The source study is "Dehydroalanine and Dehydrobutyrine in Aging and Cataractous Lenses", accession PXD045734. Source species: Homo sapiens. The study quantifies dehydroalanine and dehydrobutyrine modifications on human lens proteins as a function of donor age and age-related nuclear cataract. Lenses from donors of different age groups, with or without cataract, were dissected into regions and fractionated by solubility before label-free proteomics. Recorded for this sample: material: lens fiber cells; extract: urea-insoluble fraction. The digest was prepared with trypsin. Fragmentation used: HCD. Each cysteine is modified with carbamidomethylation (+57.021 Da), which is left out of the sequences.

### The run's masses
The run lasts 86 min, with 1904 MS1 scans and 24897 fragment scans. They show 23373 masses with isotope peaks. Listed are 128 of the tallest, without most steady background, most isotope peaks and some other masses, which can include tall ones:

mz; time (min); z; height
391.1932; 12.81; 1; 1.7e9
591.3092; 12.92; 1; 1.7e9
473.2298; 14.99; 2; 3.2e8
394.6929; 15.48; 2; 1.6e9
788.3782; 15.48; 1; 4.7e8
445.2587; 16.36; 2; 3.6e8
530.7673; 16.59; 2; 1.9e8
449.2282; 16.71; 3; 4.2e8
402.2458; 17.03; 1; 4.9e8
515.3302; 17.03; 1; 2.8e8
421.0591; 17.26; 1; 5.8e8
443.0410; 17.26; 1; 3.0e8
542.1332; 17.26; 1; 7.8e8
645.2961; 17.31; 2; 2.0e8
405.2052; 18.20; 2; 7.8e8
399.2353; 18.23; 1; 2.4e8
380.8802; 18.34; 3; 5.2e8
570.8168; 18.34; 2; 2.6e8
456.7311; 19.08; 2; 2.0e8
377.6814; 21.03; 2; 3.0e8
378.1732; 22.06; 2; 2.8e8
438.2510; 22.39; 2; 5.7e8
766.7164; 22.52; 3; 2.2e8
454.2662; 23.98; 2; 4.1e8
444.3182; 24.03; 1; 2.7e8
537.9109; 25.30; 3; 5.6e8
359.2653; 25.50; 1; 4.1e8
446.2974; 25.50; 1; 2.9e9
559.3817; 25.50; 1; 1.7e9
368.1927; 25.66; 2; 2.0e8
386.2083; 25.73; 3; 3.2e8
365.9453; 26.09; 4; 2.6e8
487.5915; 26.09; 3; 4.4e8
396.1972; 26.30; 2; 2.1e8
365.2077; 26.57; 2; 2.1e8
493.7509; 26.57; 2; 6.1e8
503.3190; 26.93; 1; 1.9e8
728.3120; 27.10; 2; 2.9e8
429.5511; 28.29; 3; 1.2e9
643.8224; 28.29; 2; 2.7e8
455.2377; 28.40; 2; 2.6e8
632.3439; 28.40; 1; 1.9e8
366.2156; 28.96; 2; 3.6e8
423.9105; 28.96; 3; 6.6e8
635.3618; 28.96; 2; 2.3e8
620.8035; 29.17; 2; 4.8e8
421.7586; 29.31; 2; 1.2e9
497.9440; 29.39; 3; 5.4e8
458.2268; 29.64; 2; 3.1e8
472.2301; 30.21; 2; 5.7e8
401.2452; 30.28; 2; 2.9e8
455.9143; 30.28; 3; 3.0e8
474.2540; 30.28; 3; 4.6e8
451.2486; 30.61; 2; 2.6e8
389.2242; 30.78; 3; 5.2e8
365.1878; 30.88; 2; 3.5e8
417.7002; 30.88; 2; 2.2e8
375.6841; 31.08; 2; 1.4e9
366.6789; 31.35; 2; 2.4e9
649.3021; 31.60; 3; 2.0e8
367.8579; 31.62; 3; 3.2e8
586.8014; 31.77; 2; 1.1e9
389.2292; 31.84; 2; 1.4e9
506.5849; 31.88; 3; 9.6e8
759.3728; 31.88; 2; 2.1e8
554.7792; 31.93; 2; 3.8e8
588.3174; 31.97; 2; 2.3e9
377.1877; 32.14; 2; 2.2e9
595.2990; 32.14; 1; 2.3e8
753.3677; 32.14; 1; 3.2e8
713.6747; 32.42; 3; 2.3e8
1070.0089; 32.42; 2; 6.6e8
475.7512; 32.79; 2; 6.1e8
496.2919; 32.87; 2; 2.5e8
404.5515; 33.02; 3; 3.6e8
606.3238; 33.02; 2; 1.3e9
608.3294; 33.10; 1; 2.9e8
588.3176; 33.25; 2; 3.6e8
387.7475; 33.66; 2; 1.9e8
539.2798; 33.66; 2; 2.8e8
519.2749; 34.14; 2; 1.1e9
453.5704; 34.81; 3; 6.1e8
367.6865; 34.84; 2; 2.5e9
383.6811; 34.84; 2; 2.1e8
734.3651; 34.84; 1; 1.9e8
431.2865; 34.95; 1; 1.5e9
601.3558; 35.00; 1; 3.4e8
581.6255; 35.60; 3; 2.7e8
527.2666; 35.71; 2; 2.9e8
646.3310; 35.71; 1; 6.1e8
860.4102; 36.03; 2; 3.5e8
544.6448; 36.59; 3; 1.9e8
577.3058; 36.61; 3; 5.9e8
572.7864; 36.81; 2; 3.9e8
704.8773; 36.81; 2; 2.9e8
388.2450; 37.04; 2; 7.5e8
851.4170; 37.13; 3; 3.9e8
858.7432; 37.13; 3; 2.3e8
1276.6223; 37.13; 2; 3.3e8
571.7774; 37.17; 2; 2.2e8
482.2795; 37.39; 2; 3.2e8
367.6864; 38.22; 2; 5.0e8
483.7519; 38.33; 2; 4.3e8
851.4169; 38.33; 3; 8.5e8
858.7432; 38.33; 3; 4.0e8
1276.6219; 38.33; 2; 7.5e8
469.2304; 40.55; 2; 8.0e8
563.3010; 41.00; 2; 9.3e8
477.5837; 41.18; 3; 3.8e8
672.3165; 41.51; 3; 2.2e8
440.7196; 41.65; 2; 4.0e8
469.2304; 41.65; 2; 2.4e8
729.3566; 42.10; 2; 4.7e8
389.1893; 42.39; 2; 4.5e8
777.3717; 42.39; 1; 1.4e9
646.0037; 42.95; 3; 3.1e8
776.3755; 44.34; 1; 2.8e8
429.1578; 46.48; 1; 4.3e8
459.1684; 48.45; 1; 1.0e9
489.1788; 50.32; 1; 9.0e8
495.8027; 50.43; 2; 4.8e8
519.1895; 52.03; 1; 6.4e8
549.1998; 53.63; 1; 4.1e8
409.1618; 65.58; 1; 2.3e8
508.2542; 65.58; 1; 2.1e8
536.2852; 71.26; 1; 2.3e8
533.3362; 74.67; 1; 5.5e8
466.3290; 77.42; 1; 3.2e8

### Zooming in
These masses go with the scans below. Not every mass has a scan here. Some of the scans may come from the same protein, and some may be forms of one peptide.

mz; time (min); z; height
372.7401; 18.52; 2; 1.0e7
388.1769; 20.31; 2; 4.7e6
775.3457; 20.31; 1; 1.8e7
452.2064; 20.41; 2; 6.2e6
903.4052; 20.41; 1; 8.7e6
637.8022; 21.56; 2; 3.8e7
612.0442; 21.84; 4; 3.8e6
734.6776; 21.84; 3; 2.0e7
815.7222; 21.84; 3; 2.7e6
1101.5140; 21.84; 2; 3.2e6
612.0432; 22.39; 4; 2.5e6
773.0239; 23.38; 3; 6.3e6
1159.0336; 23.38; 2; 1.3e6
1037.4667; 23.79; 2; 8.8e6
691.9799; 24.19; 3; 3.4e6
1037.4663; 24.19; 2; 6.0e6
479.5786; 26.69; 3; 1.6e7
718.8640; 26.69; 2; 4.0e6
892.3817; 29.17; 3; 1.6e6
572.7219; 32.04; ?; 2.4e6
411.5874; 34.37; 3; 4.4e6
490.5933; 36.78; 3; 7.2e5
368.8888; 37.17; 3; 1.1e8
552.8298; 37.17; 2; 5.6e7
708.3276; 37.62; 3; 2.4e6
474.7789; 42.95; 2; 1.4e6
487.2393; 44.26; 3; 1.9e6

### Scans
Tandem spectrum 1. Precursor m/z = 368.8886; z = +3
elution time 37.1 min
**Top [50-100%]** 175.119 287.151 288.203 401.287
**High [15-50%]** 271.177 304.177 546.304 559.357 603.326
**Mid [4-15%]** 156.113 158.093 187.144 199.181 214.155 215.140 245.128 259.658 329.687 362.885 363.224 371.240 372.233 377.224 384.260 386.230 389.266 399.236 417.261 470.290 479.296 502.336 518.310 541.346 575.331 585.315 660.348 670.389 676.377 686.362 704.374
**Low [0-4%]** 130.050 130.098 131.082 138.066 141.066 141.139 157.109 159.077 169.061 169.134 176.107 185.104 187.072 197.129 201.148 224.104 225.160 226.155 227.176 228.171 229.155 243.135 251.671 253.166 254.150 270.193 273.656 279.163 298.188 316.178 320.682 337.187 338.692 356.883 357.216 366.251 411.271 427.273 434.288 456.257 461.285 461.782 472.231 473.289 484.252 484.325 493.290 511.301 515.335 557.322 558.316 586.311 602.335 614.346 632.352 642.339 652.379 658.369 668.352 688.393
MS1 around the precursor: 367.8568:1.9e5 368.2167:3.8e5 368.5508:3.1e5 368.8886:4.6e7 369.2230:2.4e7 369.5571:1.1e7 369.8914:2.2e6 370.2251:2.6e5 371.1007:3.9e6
Shortlist:
1. FRLEGTLLR, probability 99%
Peak labels: y1 at 175.119, y2 at 288.203, y3 at 401.287, y3(2+) at 201.148, y4 at 502.336, y4(2+) at 251.671, y5 at 559.357, y8(2+) at 479.296, b2 at 304.177, b3 at 417.261, b4 at 546.304, b4(2+) at 273.656, b5 at 603.326, b6 at 704.374, y1-18 at 157.109, y1-17 at 158.093, y2-18 at 270.193, y2-17 at 271.177, y3-17 at 384.260, y4-18 at 484.325, y5-18 at 541.346, y6-18 at 670.389, y8-18(2+) at 470.290, b2-17 at 287.151, b5-18 at 585.315, b6-18 at 686.362, a3 at 389.266, a4 at 518.310, a5 at 575.331, a6 at 676.377, precursor-18(3+) at 362.885, internal GT-28 at 131.082, internal GT-18 at 141.066, internal GT at 159.077, internal EG-18 at 169.061, internal EG at 187.072, internal TL-28 at 187.144, internal TL-18 at 197.129, internal LL-28 at 199.181, internal TL at 215.140, internal LL at 227.176, internal LE at 243.135, internal RLE at 399.236, internal RLEG at 456.257

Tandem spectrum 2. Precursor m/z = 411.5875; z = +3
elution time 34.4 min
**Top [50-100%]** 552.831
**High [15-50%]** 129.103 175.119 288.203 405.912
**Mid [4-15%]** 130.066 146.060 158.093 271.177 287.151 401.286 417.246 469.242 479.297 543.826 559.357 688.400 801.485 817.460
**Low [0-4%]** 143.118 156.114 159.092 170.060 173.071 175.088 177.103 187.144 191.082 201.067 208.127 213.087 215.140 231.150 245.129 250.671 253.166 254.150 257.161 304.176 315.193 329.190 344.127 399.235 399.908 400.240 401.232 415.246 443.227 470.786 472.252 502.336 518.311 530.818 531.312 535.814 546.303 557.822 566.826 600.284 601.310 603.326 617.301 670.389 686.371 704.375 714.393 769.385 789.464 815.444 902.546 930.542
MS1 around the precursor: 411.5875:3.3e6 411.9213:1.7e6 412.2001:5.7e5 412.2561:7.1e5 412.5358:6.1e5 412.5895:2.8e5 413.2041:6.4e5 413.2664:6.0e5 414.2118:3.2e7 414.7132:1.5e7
Compared with scan 1, the neutral mass is about 128.10 Da heavier. Shared peaks include that scan's y1, y2, y3, y4, y5 and y8(2+).
Shortlist:
1. KFRLEGTLLR, probability 99%
Peak labels: y1 at 175.119, y2 at 288.203, y3 at 401.286, y4 at 502.336, y5 at 559.357, y6 at 688.400, y7 at 801.485, y8(2+) at 479.297, y9(2+) at 552.831, y1-17 at 158.093, y2-17 at 271.177, y6-18 at 670.389, y8-17(2+) at 470.786, y9-18(2+) at 543.826, b3-17 at 415.246, b3-17(2+) at 208.127, b5-17(2+) at 329.190, b6-17 at 714.393, b7-17 at 815.444, precursor-17(3+) at 405.912, internal TL-28 at 187.144, internal TL at 215.140, internal FR at 304.176, internal RLE at 399.235, internal FRLE at 546.303

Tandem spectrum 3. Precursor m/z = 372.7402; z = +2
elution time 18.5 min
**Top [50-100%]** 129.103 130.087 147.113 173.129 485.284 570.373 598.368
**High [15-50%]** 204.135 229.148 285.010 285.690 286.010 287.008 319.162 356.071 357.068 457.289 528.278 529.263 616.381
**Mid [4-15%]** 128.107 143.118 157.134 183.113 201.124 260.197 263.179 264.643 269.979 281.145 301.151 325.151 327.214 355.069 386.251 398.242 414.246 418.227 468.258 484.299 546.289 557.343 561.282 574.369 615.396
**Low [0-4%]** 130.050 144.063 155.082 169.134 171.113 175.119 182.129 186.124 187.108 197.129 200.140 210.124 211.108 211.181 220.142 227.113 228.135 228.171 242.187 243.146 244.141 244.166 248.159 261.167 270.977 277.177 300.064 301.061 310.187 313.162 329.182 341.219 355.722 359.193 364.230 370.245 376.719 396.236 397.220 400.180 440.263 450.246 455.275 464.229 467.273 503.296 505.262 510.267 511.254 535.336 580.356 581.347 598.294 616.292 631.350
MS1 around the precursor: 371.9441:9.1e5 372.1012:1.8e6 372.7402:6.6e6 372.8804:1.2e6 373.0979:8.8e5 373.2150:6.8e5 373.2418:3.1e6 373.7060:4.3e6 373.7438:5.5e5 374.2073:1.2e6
Shortlist:
1. GIRSALK, probability 95%
Peak labels: y1 at 147.113, y2 at 260.197, y5 at 574.369, b2 at 171.113, b3 at 327.214, b4 at 414.246, b5 at 485.284, b5(2+) at 243.146, b6 at 598.368, y1-18 at 129.103, y1-17 at 130.087, y2-18 at 242.187, y4-17(2+) at 201.124, y5-17 at 557.343, b3-17 at 310.187, b4-18 at 396.236, b4-17 at 397.220, b5-18 at 467.273, b5-17 at 468.258, b6-18 at 580.356, b6-17 at 581.347, a2 at 143.118, a4 at 386.251, a5 at 457.289, a6 at 570.373, precursor-17(2+) at 364.230

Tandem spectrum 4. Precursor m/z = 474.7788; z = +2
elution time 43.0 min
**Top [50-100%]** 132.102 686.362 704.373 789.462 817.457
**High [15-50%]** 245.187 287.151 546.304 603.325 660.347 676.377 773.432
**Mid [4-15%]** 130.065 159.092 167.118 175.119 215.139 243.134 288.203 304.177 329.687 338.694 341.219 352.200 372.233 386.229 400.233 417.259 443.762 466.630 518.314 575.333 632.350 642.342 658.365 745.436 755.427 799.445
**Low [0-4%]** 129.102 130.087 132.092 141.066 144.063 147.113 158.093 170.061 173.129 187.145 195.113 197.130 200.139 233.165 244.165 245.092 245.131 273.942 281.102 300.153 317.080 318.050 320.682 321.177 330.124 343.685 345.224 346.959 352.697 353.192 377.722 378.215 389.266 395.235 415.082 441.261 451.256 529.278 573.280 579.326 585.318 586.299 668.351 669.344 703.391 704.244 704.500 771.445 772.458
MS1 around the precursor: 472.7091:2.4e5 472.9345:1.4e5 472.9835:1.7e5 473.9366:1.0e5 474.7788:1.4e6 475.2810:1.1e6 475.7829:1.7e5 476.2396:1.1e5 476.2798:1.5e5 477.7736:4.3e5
Relative to scan 1, the neutral mass is about 156.10 Da lighter. The peaks in common include that scan's b2, b3, b4, b5 and b6. Shifted by that mass: that scan's y2 to 132.102 (y1 here), y3 to 245.187 (y2 here).
Shortlist:
1. FRLEGTLL, probability 99%
Peak labels: y1 at 132.102, y2 at 245.187, b2 at 304.177, b3 at 417.259, b4 at 546.304, b5 at 603.325, b6 at 704.373, b7 at 817.457, b2-17 at 287.151, b3-17 at 400.233, b4-17 at 529.278, b5-18 at 585.318, b5-17 at 586.299, b6-18 at 686.362, b6-18(2+) at 343.685, b7-18 at 799.445, a3 at 389.266, a5 at 575.333, a6 at 676.377, a7 at 789.462, internal TL-28 at 187.145, internal TL-18 at 197.130, internal TL at 215.139, internal LE at 243.134, internal LEG at 300.153

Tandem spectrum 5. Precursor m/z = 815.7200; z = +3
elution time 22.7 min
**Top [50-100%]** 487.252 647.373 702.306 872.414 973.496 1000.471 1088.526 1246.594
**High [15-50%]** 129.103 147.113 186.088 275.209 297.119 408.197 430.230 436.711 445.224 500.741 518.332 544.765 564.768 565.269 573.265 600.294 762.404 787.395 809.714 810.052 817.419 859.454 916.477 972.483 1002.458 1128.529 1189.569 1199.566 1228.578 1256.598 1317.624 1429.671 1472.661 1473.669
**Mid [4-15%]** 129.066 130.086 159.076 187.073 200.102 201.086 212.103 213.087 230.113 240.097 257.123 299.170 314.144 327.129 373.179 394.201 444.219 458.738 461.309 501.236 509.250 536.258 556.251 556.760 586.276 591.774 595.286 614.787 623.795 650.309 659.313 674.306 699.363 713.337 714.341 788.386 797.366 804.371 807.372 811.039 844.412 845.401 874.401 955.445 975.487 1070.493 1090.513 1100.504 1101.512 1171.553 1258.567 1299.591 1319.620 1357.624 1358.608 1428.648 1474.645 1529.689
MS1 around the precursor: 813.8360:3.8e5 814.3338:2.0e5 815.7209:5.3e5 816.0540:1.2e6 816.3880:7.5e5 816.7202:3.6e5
Shortlist:
1. SREAEELGQQAGTN(+0.98)GGPDQ(+0.98)GSVKK, probability 99%
Peak labels: y1 at 147.113, y2 at 275.209, y4 at 461.309, y5 at 518.332, y6 at 647.373, y7 at 762.404, y8 at 859.454, y8(2+) at 430.230, y9 at 916.477, y9(2+) at 458.738, y10 at 973.496, y10(2+) at 487.252, y11 at 1088.526, y11(2+) at 544.765, y12 at 1189.569, y12(2+) at 595.286, y13 at 1246.594, y13(2+) at 623.795, y14 at 1317.624, y14(2+) at 659.313, y22(2+) at 1101.512, b3 at 373.179, b4 at 444.219, b5 at 573.265, b6 at 702.306, b7(2+) at 408.197, b8 at 872.414, b8(2+) at 436.711, b9 at 1000.471, b9(2+) at 500.741, b10 at 1128.529, b10(2+) at 564.768, b11 at 1199.566, b11(2+) at 600.294, b12 at 1256.598, b13 at 1357.624, b14 at 1472.661, b15 at 1529.689, y1-18 at 129.103, y1-17 at 130.086, y11-17(2+) at 536.258, y12-18 at 1171.553, y12-18(2+) at 586.276, y13-18 at 1228.578, y13-18(2+) at 614.787, y14-18(2+) at 650.309, y15-17 at 1428.648, y15-18(2+) at 714.341, y17-17(2+) at 807.372, b10-17(2+) at 556.251, b11-17(2+) at 591.774, a8 at 844.412, precursor-18(3+) at 809.714, precursor-17(3+) at 810.052, internal AG at 129.066, internal GT at 159.076, internal GQ at 186.088, internal Q(+0.98)G at 187.073, internal QA at 200.102, internal EA at 201.086, internal GGP at 212.103, internal PD at 213.087, internal AGT at 230.113, internal QQ at 257.123, internal LGQ at 299.170, internal GQQ at 314.144, internal N(+0.98)GGP at 327.129, b10(2+) M+1 at 565.269, b14 M+1 at 1473.669

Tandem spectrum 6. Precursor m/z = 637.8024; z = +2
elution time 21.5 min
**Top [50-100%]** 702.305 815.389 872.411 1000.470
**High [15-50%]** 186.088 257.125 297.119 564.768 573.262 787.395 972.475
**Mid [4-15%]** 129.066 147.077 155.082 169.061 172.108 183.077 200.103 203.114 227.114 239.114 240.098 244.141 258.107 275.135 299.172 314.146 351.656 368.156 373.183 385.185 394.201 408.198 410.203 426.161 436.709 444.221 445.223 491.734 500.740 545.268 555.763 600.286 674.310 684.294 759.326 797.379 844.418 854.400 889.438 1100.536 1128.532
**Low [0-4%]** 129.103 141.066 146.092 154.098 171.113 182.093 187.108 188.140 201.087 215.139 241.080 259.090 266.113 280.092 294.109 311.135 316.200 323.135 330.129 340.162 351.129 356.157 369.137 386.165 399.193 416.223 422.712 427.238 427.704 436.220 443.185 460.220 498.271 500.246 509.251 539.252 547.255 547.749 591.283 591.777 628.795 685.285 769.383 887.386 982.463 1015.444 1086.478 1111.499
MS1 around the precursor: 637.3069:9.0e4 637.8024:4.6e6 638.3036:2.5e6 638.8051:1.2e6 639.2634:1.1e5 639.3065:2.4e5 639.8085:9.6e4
Against scan 5, this peptide measures about 1170.55 Da lighter. The peaks in common include that scan's b7(2+), b8, b8(2+), b9, b9(2+), b10, b10(2+) and b11(2+). Moved by the same mass: that scan's y14 to 147.077 (y2 here).
Shortlist:
1. SREAEELGQQAG, probability 99%
Peak labels: y2 at 147.077, y3 at 275.135, y5 at 460.220, b2 at 244.141, b3 at 373.183, b4 at 444.221, b5 at 573.262, b6 at 702.305, b6(2+) at 351.656, b7 at 815.389, b7(2+) at 408.198, b8 at 872.411, b8(2+) at 436.709, b9 at 1000.470, b9(2+) at 500.740, b10 at 1128.532, b10(2+) at 564.768, b11(2+) at 600.286, y2-18 at 129.066, y3-18 at 257.125, y3-17 at 258.107, y4-18 at 385.185, y4-17 at 386.165, y5-17 at 443.185, b2-17 at 227.114, b3-17 at 356.157, b6-18 at 684.294, b6-17 at 685.285, b7-18 at 797.379, b7-18(2+) at 399.193, b8-18 at 854.400, b8-18(2+) at 427.704, b9-18 at 982.463, b9-18(2+) at 491.734, b10-17 at 1111.499, b10-18(2+) at 555.763, b11-18(2+) at 591.283, b11-17(2+) at 591.777, a4 at 416.223, a5 at 545.268, a6 at 674.310, a7 at 787.395, a8 at 844.418, a9 at 972.475, a10 at 1100.536, precursor-18(2+) at 628.795, internal LG at 171.113, internal QA-28 at 172.108, internal EA-18 at 183.077, internal GQ at 186.088, internal QA at 200.103, internal EA at 201.087, internal EE-18 at 241.080, internal EE at 259.090, internal LGQ at 299.172, internal GQQ at 314.146, internal EAE at 330.129

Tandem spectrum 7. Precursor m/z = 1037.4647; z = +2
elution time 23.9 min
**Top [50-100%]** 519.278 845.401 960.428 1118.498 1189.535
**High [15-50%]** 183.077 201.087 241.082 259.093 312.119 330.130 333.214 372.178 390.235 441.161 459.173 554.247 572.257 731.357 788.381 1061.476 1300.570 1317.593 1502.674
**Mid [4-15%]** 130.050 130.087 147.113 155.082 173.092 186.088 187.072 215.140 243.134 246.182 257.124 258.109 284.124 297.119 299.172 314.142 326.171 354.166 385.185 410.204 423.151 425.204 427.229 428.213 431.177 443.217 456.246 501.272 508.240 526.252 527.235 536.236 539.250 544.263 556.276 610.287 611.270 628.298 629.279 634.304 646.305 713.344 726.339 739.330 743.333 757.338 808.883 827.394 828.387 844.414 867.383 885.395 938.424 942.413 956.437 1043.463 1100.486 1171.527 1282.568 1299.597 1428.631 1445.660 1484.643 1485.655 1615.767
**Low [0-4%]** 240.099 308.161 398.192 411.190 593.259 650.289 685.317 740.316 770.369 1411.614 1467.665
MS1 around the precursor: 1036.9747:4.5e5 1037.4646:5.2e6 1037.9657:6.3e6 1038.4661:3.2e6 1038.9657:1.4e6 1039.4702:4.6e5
Shortlist:
1. EAEELGQQAGTN(+0.98)GGPDQ(+0.98)GSVK, probability 99%
Peak labels: y1 at 147.113, y2 at 246.182, y3 at 333.214, y4 at 390.235, y5 at 519.278, y6 at 634.304, y7 at 731.357, y8 at 788.381, y9 at 845.401, y10 at 960.428, y11 at 1061.476, y12 at 1118.498, y13 at 1189.535, y14 at 1317.593, y15 at 1445.660, y16 at 1502.674, y17 at 1615.767, b2 at 201.087, b3 at 330.130, b4 at 459.173, b5 at 572.257, b6 at 629.279, b7 at 757.338, b8 at 885.395, b9 at 956.437, y1-17 at 130.087, y5-18 at 501.272, y7-18 at 713.344, y8-18 at 770.369, y9-18 at 827.394, y10-18 at 942.413, y11-18 at 1043.463, y12-18 at 1100.486, y13-18 at 1171.527, y14-17 at 1300.570, y14-18(2+) at 650.289, y15-17 at 1428.631, y16-17 at 1485.655, y16-17(2+) at 743.333, b2-18 at 183.077, b3-18 at 312.119, b4-18 at 441.161, b5-18 at 554.247, b6-18 at 611.270, b7-18 at 739.330, b7-17 at 740.316, b8-18 at 867.383, b9-18 at 938.424, a2 at 173.092, a4 at 431.177, a5 at 544.263, internal GP at 155.082, internal GQ at 186.088, internal Q(+0.98)G at 187.072, internal EL-28 at 215.140, internal EE-18 at 241.082, internal EL at 243.134, internal QQ at 257.124, internal EE at 259.093, internal LGQ at 299.172, internal EEL-18 at 354.166, internal EEL at 372.178, internal GQQA at 385.185, internal LGQQ at 427.229, internal ELGQ at 428.213, internal AEEL at 443.217

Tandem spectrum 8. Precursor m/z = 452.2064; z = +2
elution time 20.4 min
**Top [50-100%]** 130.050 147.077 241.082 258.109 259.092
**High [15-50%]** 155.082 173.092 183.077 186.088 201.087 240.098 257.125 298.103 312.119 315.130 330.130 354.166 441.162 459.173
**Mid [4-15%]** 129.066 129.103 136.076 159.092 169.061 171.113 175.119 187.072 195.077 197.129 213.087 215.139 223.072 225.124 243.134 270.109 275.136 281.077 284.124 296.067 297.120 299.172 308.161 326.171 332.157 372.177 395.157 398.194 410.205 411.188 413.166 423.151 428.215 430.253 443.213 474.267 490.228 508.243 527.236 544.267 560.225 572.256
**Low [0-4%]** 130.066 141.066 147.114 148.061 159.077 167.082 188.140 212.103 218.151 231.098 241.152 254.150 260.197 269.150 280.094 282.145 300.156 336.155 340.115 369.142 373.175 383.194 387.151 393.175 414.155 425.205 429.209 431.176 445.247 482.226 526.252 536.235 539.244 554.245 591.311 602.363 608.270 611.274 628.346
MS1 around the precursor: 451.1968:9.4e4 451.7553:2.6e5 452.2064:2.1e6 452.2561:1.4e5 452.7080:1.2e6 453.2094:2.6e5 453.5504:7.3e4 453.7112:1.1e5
Relative to scan 7, this peptide measures about 1170.52 Da lighter. The peaks in common include that scan's b2, b3, b4 and b5. Shifted by that mass: that scan's y14 to 147.077 (y1 here), y15 to 275.136 (y2 here), y16 to 332.157 (y3 here).
Shortlist:
1. EAEELGQQ, probability 99%
Peak labels: y1 at 147.077, y2 at 275.136, y3 at 332.157, b2 at 201.087, b3 at 330.130, b4 at 459.173, b5 at 572.256, y1-18 at 129.066, y1-17 at 130.050, y2-18 at 257.125, y2-17 at 258.109, y3-17 at 315.130, y4-17 at 428.215, b2-18 at 183.077, b3-18 at 312.119, b4-18 at 441.162, b5-18 at 554.245, b6-18 at 611.274, a2 at 173.092, a4 at 431.176, internal LG at 171.113, internal GQ at 186.088, internal EL-28 at 215.139, internal EL-18 at 225.124, internal EE-28 at 231.098, internal EE-18 at 241.082, internal EL at 243.134, internal EE at 259.092, internal ELG-18 at 282.145, internal LGQ at 299.172, internal ELG at 300.156, internal EEL-18 at 354.166, internal EEL at 372.177, internal AEEL at 443.213

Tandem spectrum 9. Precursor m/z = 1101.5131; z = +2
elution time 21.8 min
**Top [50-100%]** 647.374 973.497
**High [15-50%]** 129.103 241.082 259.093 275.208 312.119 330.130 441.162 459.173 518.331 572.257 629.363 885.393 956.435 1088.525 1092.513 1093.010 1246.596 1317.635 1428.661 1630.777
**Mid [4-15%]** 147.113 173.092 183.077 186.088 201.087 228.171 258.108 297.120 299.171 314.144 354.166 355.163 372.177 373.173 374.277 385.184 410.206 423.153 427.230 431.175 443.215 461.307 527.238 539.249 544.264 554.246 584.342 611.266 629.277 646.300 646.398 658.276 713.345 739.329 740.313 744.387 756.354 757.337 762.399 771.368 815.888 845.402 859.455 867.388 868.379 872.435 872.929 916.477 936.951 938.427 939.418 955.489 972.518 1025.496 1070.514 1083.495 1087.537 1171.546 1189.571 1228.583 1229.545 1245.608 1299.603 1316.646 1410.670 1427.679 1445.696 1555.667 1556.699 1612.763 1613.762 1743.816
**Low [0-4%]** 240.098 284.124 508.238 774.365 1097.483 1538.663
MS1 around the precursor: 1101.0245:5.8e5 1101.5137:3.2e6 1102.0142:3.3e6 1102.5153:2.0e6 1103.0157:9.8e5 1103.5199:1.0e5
Compared with scan 7, the neutral mass is about 128.10 Da heavier. The peaks in common include scan 7's b3, b4, b5, b6, b7, b8, b9 and y1. Shifted by that mass: that scan's y2 to 374.277 (y3 here), y3 to 461.307 (y4 here), y4 to 518.331 (y5 here), y5 to 647.374 (y6 here), y6 to 762.399 (y7 here).
Shortlist:
1. EAEELGQQAGTN(+0.98)GGPDQ(+0.98)GSVKK, probability 95%
Peak labels: y1 at 147.113, y2 at 275.208, y3 at 374.277, y4 at 461.307, y5 at 518.331, y6 at 647.374, y7 at 762.399, y8 at 859.455, y9 at 916.477, y10 at 973.497, y11 at 1088.525, y12 at 1189.571, y13 at 1246.596, y14 at 1317.635, y15 at 1445.696, y17 at 1630.777, y17(2+) at 815.888, y18(2+) at 872.435, y19(2+) at 936.951, b2 at 201.087, b3 at 330.130, b4 at 459.173, b5 at 572.257, b6 at 629.277, b7 at 757.337, b8 at 885.393, b9 at 956.435, b16 at 1555.667, y1-18 at 129.103, y6-18 at 629.363, y7-18 at 744.387, y10-18 at 955.489, y11-18 at 1070.514, y13-18 at 1228.583, y15-18 at 1427.679, y15-17 at 1428.661, y17-18 at 1612.763, b2-18 at 183.077, b3-18 at 312.119, b4-18 at 441.162, b5-18 at 554.246, b6-18 at 611.266, b7-18 at 739.329, b7-17 at 740.313, b8-18 at 867.388, b9-18 at 938.427, b11-17 at 1097.483, a2 at 173.092, a4 at 431.175, a5 at 544.264, precursor-18(2+) at 1092.513, precursor-17(2+) at 1093.010, internal GQ at 186.088, internal VK at 228.171, internal EE-18 at 241.082, internal EE at 259.093, internal LGQ at 299.171, internal GQQ at 314.144, internal EEL-18 at 354.166, internal EEL at 372.177, internal Q(+0.98)GSV at 373.173, internal GQQA at 385.184, internal LGQQ at 427.230, internal AEEL at 443.215, y18(2+) M+1 at 872.929, y17-18 M+1 at 1613.762

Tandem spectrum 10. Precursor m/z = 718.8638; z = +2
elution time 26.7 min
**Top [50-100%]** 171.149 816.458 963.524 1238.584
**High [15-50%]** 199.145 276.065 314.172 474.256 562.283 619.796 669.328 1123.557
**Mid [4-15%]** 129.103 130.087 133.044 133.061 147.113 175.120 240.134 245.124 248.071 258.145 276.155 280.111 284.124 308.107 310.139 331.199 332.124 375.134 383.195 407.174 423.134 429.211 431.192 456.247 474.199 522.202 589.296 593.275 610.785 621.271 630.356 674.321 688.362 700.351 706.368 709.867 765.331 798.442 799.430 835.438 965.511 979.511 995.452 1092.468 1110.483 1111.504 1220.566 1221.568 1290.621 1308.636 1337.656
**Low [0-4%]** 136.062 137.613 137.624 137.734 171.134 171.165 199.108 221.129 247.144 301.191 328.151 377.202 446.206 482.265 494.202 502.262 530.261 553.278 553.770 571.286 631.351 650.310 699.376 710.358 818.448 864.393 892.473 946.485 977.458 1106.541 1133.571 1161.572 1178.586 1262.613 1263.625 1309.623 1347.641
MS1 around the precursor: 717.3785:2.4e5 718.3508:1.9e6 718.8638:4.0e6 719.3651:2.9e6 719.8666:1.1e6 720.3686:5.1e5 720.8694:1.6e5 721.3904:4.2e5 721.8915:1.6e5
Shortlist:
1. VVDCFVSRPTEK, probability 99%
Peak labels: y1 at 147.113, y2 at 276.155, y3 at 377.202, y4 at 474.256, y5 at 630.356, y7 at 816.458, y8 at 963.524, y8(2+) at 482.265, y9 at 1123.557, y9(2+) at 562.283, y10 at 1238.584, y10(2+) at 619.796, y11 at 1337.656, y11(2+) at 669.328, b2 at 199.145, b3 at 314.172, b4 at 474.199, b5 at 621.271, b10 at 1161.572, b11 at 1290.621, y1-18 at 129.103, y1-17 at 130.087, y2-18 at 258.145, y4-18 at 456.247, y6-18 at 699.376, y7-18 at 798.442, y7-17 at 799.430, y9-18(2+) at 553.278, y9-17(2+) at 553.770, y10-18 at 1220.566, y10-17 at 1221.568, y10-18(2+) at 610.785, a2 at 171.149, a4 at 446.206, a5 at 593.275, a10 at 1133.571, a11 at 1262.613, precursor-17(2+) at 710.358, internal PT at 199.108, internal FV at 247.144, internal DC-28 at 248.071, internal DC at 276.065, internal CF-28 at 280.111, internal CF at 308.107, internal PTE-18 at 310.139, internal PTE at 328.151, internal VDC at 375.134, internal CFV at 407.174, internal DCF at 423.134, internal VDCF at 522.202, imm(C(cam)) at 133.044

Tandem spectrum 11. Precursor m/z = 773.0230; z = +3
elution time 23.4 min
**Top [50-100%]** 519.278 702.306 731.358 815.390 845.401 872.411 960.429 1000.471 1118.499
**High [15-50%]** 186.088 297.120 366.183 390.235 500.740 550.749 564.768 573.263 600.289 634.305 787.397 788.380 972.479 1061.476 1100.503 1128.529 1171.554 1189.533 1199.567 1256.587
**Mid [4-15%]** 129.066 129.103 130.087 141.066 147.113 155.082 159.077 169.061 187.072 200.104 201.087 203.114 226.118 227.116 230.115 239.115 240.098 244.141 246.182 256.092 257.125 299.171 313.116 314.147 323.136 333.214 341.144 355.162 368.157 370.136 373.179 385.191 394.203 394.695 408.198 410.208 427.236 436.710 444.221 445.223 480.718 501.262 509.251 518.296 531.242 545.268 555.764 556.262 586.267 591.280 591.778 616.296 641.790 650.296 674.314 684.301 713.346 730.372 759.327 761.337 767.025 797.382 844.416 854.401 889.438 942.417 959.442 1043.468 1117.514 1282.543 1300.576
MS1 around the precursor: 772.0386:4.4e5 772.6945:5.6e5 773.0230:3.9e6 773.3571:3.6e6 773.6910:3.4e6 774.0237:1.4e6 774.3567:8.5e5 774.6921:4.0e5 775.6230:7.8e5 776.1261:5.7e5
Compared with scan 5, the neutral mass is about 128.09 Da lighter. Shared peaks include scan 5's b9, b9(2+), b10, b10(2+), b11, b11(2+), b12 and y1. Moved by the same mass: that scan's y4 to 333.214 (y3 here), y5 to 390.235 (y4 here), y6 to 519.278 (y5 here), y7 to 634.305 (y6 here), y8 to 731.358 (y7 here).
Shortlist:
1. SREAEELGQQAGTN(+0.98)GGPDQ(+0.98)GSVK, probability 99%
Peak labels: y1 at 147.113, y2 at 246.182, y3 at 333.214, y4 at 390.235, y5 at 519.278, y6 at 634.305, y7 at 731.358, y7(2+) at 366.183, y8 at 788.380, y8(2+) at 394.695, y9 at 845.401, y10 at 960.429, y10(2+) at 480.718, y11 at 1061.476, y11(2+) at 531.242, y12 at 1118.499, y13 at 1189.533, b2 at 244.141, b4 at 444.221, b5 at 573.263, b6 at 702.306, b7 at 815.390, b7(2+) at 408.198, b8 at 872.411, b8(2+) at 436.710, b9 at 1000.471, b9(2+) at 500.740, b10 at 1128.529, b10(2+) at 564.768, b11 at 1199.567, b11(2+) at 600.289, b12 at 1256.587, y1-18 at 129.103, y1-17 at 130.087, y6-18 at 616.296, y7-18 at 713.346, y10-18 at 942.417, y11-18 at 1043.468, y12-18(2+) at 550.749, y13-18(2+) at 586.267, y14-17 at 1300.576, y14-18(2+) at 650.296, b2-17 at 227.116, b6-18 at 684.301, b7-18 at 797.382, b8-18 at 854.401, b10-18(2+) at 555.764, b11-18(2+) at 591.280, b11-17(2+) at 591.778, a5 at 545.268, a6 at 674.314, a7 at 787.397, a8 at 844.416, a9 at 972.479, precursor-18(3+) at 767.025, internal AG at 129.066, internal GT-18 at 141.066, internal GP at 155.082, internal GT at 159.077, internal GQ at 186.088, internal Q(+0.98)G at 187.072, internal QA at 200.104, internal EA at 201.087, internal AGT at 230.115, internal QQ at 257.125, internal LGQ at 299.171, internal GQQ at 314.147

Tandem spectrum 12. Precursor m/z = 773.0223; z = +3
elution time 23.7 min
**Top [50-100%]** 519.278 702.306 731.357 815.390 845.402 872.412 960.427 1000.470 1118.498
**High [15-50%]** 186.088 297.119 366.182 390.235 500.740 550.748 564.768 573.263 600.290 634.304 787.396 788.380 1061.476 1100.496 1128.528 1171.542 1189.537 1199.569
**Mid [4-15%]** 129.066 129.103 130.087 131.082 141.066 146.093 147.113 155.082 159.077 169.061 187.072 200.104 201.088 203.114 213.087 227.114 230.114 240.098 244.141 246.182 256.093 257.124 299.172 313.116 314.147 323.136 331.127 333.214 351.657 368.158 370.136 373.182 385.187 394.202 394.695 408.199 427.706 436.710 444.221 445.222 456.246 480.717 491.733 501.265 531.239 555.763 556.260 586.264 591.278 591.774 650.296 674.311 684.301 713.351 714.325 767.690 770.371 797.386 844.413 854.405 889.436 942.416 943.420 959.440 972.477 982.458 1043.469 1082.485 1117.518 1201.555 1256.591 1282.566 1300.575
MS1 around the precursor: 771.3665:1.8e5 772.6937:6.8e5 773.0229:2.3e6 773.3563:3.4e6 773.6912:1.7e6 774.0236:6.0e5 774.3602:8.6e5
Same precursor as scan 11 and at about the same time. Shared peaks include that scan's y8(2+), y9, y10, y10(2+), y11, y11(2+), y12 and y13.
Shortlist:
1. SREAEELGQQAGTN(+0.98)GGPDQ(+0.98)GSVK, probability 99%
Peak labels: y1 at 147.113, y2 at 246.182, y3 at 333.214, y4 at 390.235, y5 at 519.278, y6 at 634.304, y7 at 731.357, y7(2+) at 366.182, y8 at 788.380, y8(2+) at 394.695, y9 at 845.402, y10 at 960.427, y10(2+) at 480.717, y11 at 1061.476, y11(2+) at 531.239, y12 at 1118.498, y13 at 1189.537, b2 at 244.141, b3 at 373.182, b4 at 444.221, b5 at 573.263, b6 at 702.306, b6(2+) at 351.657, b7 at 815.390, b7(2+) at 408.199, b8 at 872.412, b8(2+) at 436.710, b9 at 1000.470, b9(2+) at 500.740, b10 at 1128.528, b10(2+) at 564.768, b11 at 1199.569, b11(2+) at 600.290, b12 at 1256.591, y1-18 at 129.103, y1-17 at 130.087, y5-18 at 501.265, y7-18 at 713.351, y7-17 at 714.325, y8-18 at 770.371, y10-18 at 942.416, y11-18 at 1043.469, y12-18 at 1100.496, y12-18(2+) at 550.748, y13-18(2+) at 586.264, y14-17 at 1300.575, y14-18(2+) at 650.296, b2-17 at 227.114, b6-18 at 684.301, b7-18 at 797.386, b8-18 at 854.405, b8-18(2+) at 427.706, b9-18 at 982.458, b9-18(2+) at 491.733, b10-18(2+) at 555.763, b10-17(2+) at 556.260, b11-18(2+) at 591.278, b11-17(2+) at 591.774, a6 at 674.311, a7 at 787.396, a8 at 844.413, a9 at 972.477, internal AG at 129.066, internal GT-28 at 131.082, internal GT-18 at 141.066, internal GP at 155.082, internal GT at 159.077, internal GQ at 186.088, internal Q(+0.98)G at 187.072, internal QA at 200.104, internal EA at 201.088, internal PD at 213.087, internal AGT at 230.114, internal QQ at 257.124, internal LGQ at 299.172, internal GQQ at 314.147, internal GTN(+0.98)G at 331.127, internal GQQA at 385.187, y10-18 M+1 at 943.420

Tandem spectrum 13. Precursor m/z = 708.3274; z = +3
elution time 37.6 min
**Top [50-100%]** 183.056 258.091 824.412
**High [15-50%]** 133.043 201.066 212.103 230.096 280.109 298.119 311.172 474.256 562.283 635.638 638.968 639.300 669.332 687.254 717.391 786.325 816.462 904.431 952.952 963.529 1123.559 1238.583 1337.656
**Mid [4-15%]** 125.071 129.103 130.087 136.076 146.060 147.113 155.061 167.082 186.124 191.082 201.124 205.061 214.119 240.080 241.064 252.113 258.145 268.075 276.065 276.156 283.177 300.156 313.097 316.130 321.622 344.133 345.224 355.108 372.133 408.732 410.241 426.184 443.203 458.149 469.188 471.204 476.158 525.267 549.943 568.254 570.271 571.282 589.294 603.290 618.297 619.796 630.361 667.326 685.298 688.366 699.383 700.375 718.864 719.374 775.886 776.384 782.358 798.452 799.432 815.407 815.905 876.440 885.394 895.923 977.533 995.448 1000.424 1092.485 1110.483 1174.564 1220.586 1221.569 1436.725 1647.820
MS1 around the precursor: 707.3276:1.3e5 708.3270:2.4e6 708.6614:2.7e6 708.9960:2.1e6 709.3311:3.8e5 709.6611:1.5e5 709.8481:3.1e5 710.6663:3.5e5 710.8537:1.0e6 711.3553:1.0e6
Against scan 10, the neutral mass is about 686.25 Da heavier. The peaks in common include that scan's y7, y8, y9, y9(2+), y10, y10(2+), y11 and y11(2+). Shifted by that mass: scan 10's b2 to 885.394 (b7 here), b3 to 1000.424 (b8 here).
Shortlist:
1. W(+31.99)PCPNVVDCFVSRPTEK, probability 90%
Peak labels: y1 at 147.113, y2 at 276.156, y4 at 474.256, y5 at 630.361, y6 at 717.391, y7 at 816.462, y7(2+) at 408.732, y8 at 963.529, y9 at 1123.559, y9(2+) at 562.283, y10 at 1238.583, y10(2+) at 619.796, y11 at 1337.656, y11(2+) at 669.332, y12 at 1436.725, y12(2+) at 718.864, y13(2+) at 775.886, y14 at 1647.820, y14(2+) at 824.412, y14(3+) at 549.943, y15(2+) at 904.431, y15(3+) at 603.290, y16(2+) at 952.952, y16(3+) at 635.638, b2 at 316.130, b3 at 476.158, b5 at 687.254, b6 at 786.325, b7 at 885.394, b8 at 1000.424, y1-18 at 129.103, y1-17 at 130.087, y2-18 at 258.145, y6-18 at 699.383, y7-18 at 798.452, y7-17 at 799.432, y10-18 at 1220.586, y10-17 at 1221.569, y14-18(2+) at 815.407, y14-17(2+) at 815.905, y15-17(2+) at 895.923, b2-18 at 298.119, b3-18 at 458.149, a1 at 191.082, internal NV-28 at 186.124, internal PN at 212.103, internal NV at 214.119, internal PC-28 at 230.096, internal PC at 258.091, internal DC at 276.065, internal PNV at 311.172, internal CPN at 372.133, internal PNVV at 410.241, internal PCPN at 469.188, internal CPNV at 471.204, internal PNVVD at 525.267, internal PCPNV at 568.254, internal PCPNVV at 667.326, internal PNVVDC at 685.298, imm(C(cam)) at 133.043, y13(2+) M+1 at 776.384

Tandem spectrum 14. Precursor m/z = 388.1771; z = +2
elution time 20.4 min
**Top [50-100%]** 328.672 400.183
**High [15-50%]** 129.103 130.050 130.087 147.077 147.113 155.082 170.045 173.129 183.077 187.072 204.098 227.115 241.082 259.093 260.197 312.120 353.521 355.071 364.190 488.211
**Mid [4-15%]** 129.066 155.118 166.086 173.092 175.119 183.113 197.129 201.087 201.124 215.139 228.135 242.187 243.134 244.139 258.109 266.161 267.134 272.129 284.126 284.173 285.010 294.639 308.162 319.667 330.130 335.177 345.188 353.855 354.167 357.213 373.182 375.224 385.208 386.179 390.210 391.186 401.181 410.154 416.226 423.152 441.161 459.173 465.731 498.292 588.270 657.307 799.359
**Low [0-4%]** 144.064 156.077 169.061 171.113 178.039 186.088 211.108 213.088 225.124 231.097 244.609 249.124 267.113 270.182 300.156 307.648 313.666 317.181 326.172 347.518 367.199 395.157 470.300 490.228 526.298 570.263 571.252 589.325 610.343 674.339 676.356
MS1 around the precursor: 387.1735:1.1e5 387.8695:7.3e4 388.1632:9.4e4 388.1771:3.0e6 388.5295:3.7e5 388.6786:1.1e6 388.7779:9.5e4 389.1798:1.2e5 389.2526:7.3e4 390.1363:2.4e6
Relative to scan 8, the neutral mass is about 128.06 Da lighter. Recurring here: scan 8's b2, b3, b4 and y1. Moved by the same mass: scan 8's y3 to 204.098 (y2 here).
Shortlist:
1. EAEELGQ, probability 95%
Peak labels: y1 at 147.077, y2 at 204.098, y3 at 317.181, b2 at 201.087, b3 at 330.130, b4 at 459.173, y1-18 at 129.066, y1-17 at 130.050, y2-18 at 186.088, y2-17 at 187.072, y3-17 at 300.156, b2-18 at 183.077, b3-18 at 312.120, b4-18 at 441.161, a2 at 173.092

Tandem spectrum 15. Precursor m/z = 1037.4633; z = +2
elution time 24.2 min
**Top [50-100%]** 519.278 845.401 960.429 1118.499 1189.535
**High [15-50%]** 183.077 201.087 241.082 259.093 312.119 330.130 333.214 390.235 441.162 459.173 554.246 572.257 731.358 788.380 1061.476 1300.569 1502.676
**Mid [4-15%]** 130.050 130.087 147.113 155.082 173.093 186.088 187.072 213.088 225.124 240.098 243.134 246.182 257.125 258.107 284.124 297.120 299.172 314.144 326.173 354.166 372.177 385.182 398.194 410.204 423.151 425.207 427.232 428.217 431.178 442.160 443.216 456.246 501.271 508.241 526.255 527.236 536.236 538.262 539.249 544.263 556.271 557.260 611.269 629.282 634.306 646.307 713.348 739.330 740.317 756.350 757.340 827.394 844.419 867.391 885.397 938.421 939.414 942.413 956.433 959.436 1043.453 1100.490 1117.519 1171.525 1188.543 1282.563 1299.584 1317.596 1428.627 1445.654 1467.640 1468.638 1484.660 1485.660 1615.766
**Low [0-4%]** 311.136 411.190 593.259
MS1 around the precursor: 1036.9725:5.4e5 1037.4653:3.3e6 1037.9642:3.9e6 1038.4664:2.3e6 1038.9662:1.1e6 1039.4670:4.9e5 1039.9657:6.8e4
Same precursor as scan 7 and at about the same time. Shared peaks include scan 7's y10, y11, y12, y13, y14, y15, y16 and y17.
Shortlist:
1. EAEELGQQAGTN(+0.98)GGPDQ(+0.98)GSVK, probability 99%
Peak labels: y1 at 147.113, y2 at 246.182, y3 at 333.214, y4 at 390.235, y5 at 519.278, y6 at 634.306, y7 at 731.358, y8 at 788.380, y9 at 845.401, y10 at 960.429, y11 at 1061.476, y12 at 1118.499, y13 at 1189.535, y14 at 1317.596, y15 at 1445.654, y16 at 1502.676, y17 at 1615.766, b2 at 201.087, b3 at 330.130, b4 at 459.173, b5 at 572.257, b6 at 629.282, b7 at 757.340, b8 at 885.397, b9 at 956.433, y1-17 at 130.087, y5-18 at 501.271, y7-18 at 713.348, y9-18 at 827.394, y10-18 at 942.413, y12-18 at 1100.490, y13-18 at 1171.525, y14-18 at 1299.584, y14-17 at 1300.569, y15-17 at 1428.627, y16-18 at 1484.660, y16-17 at 1485.660, b2-18 at 183.077, b3-18 at 312.119, b4-18 at 441.162, b5-18 at 554.246, b6-18 at 611.269, b7-18 at 739.330, b7-17 at 740.317, b8-18 at 867.391, b9-18 at 938.421, b9-17 at 939.414, a2 at 173.093, a4 at 431.178, a5 at 544.263, internal GP at 155.082, internal GQ at 186.088, internal Q(+0.98)G at 187.072, internal PD at 213.088, internal EL-18 at 225.124, internal EE-18 at 241.082, internal EL at 243.134, internal QQ at 257.125, internal EE at 259.093, internal LGQ at 299.172, internal GQQ at 314.144, internal EEL-18 at 354.166, internal EEL at 372.177, internal GQQA at 385.182, internal LGQQ at 427.232, internal ELGQ at 428.217, internal AEEL at 443.216

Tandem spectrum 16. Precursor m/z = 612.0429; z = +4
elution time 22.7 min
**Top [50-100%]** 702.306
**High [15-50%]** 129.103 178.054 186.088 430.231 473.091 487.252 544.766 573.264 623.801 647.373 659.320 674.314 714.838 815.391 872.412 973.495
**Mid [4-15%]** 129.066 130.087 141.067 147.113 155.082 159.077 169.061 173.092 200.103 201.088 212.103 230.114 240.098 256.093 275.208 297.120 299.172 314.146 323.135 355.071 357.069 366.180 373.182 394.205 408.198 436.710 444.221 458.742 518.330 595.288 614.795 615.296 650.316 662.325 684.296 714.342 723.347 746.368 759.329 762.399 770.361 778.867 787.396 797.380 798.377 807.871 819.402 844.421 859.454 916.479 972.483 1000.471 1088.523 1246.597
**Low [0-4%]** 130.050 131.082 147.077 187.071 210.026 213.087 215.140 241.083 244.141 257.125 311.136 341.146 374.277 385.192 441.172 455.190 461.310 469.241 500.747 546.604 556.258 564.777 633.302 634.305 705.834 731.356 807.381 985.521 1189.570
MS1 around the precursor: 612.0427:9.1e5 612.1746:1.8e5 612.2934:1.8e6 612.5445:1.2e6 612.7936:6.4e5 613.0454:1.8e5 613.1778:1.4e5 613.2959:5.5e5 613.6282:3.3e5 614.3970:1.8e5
The same neutral mass as scan 5, in a different charge state and at about the same time. Shared peaks include scan 5's y10(2+), y11, y11(2+), y12, y12(2+), y13, y13(2+) and y14(2+).
Shortlist:
1. SREAEELGQQAGTN(+0.98)GGPDQ(+0.98)GSVKK, probability 99%
Peak labels: y1 at 147.113, y2 at 275.208, y3 at 374.277, y4 at 461.310, y5 at 518.330, y6 at 647.373, y7 at 762.399, y8 at 859.454, y8(2+) at 430.231, y9 at 916.479, y9(2+) at 458.742, y10 at 973.495, y10(2+) at 487.252, y11 at 1088.523, y11(2+) at 544.766, y12 at 1189.570, y12(2+) at 595.288, y13 at 1246.597, y13(2+) at 623.801, y14(2+) at 659.320, y15(2+) at 723.347, b2 at 244.141, b3 at 373.182, b4 at 444.221, b5 at 573.264, b6 at 702.306, b7 at 815.391, b7(2+) at 408.198, b8 at 872.412, b8(2+) at 436.710, b9 at 1000.471, y1-18 at 129.103, y1-17 at 130.087, y13-18(2+) at 614.795, y14-18(2+) at 650.316, y15-18(2+) at 714.342, y15-17(2+) at 714.838, y16-17(2+) at 778.867, y17-17(2+) at 807.381, b6-18 at 684.296, b7-18 at 797.380, b10-17(2+) at 556.258, a6 at 674.314, a7 at 787.396, a8 at 844.421, internal AG at 129.066, internal GT-28 at 131.082, internal GT-18 at 141.067, internal GP at 155.082, internal GT at 159.077, internal EA-28 at 173.092, internal GQ at 186.088, internal Q(+0.98)G at 187.071, internal QA at 200.103, internal EA at 201.088, internal GGP at 212.103, internal PD at 213.087, internal AGT at 230.114, internal QQ at 257.125, internal LGQ at 299.172, internal GQQ at 314.146, y13-18(2+) M+1 at 615.296

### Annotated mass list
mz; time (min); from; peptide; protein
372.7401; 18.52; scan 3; GIRSALK; GJA8
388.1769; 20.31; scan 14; EAEELGQ; GJA8
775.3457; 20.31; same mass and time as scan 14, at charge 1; EAEELGQ; GJA8
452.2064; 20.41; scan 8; EAEELGQQ; GJA8
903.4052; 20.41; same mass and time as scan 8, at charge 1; EAEELGQQ; GJA8
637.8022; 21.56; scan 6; SREAEELGQQAG; GJA8
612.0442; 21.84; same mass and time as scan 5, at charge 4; SREAEELGQQAGTN(+0.98)GGPDQ(+0.98)GSVKK; GJA8
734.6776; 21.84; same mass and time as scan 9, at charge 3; EAEELGQQAGTN(+0.98)GGPDQ(+0.98)GSVKK; GJA8
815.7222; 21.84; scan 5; SREAEELGQQAGTN(+0.98)GGPDQ(+0.98)GSVKK; GJA8
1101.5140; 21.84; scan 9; EAEELGQQAGTN(+0.98)GGPDQ(+0.98)GSVKK; GJA8
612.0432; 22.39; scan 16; SREAEELGQQAGTN(+0.98)GGPDQ(+0.98)GSVKK; GJA8
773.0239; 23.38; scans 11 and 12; SREAEELGQQAGTN(+0.98)GGPDQ(+0.98)GSVK; GJA8
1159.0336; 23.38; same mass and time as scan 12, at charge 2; SREAEELGQQAGTN(+0.98)GGPDQ(+0.98)GSVK; GJA8
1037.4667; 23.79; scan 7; EAEELGQQAGTN(+0.98)GGPDQ(+0.98)GSVK; GJA8
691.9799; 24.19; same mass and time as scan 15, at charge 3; EAEELGQQAGTN(+0.98)GGPDQ(+0.98)GSVK; GJA8
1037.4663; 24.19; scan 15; EAEELGQQAGTN(+0.98)GGPDQ(+0.98)GSVK; GJA8
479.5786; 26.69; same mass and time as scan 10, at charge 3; VVDCFVSRPTEK; GJA8 (or a close relative)
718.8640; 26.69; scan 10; VVDCFVSRPTEK; GJA8 (or a close relative)
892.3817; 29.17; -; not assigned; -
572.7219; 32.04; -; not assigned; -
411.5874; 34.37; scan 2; KFRLEGTLLR; GJA8
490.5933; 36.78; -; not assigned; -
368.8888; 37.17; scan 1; FRLEGTLLR; GJA8
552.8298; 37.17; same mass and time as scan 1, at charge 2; FRLEGTLLR; GJA8
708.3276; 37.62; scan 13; W(+31.99)PCPNVVDCFVSRPTEK; GJA8
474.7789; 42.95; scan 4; FRLEGTLL; GJA8
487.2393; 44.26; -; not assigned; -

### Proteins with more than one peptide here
- Scans 1, 2, 3, 4, 5, 6, 7, 8, 9, 10, 11, 12, 13, 14, 15 and 16: 13 peptides of Gap junction alpha-8 protein (GJA8, P48165). These scans cover residues 108-131, 140-149, 186-202 and 231-237 of its 433 residues. 1 of the peptides could also come from a close relative.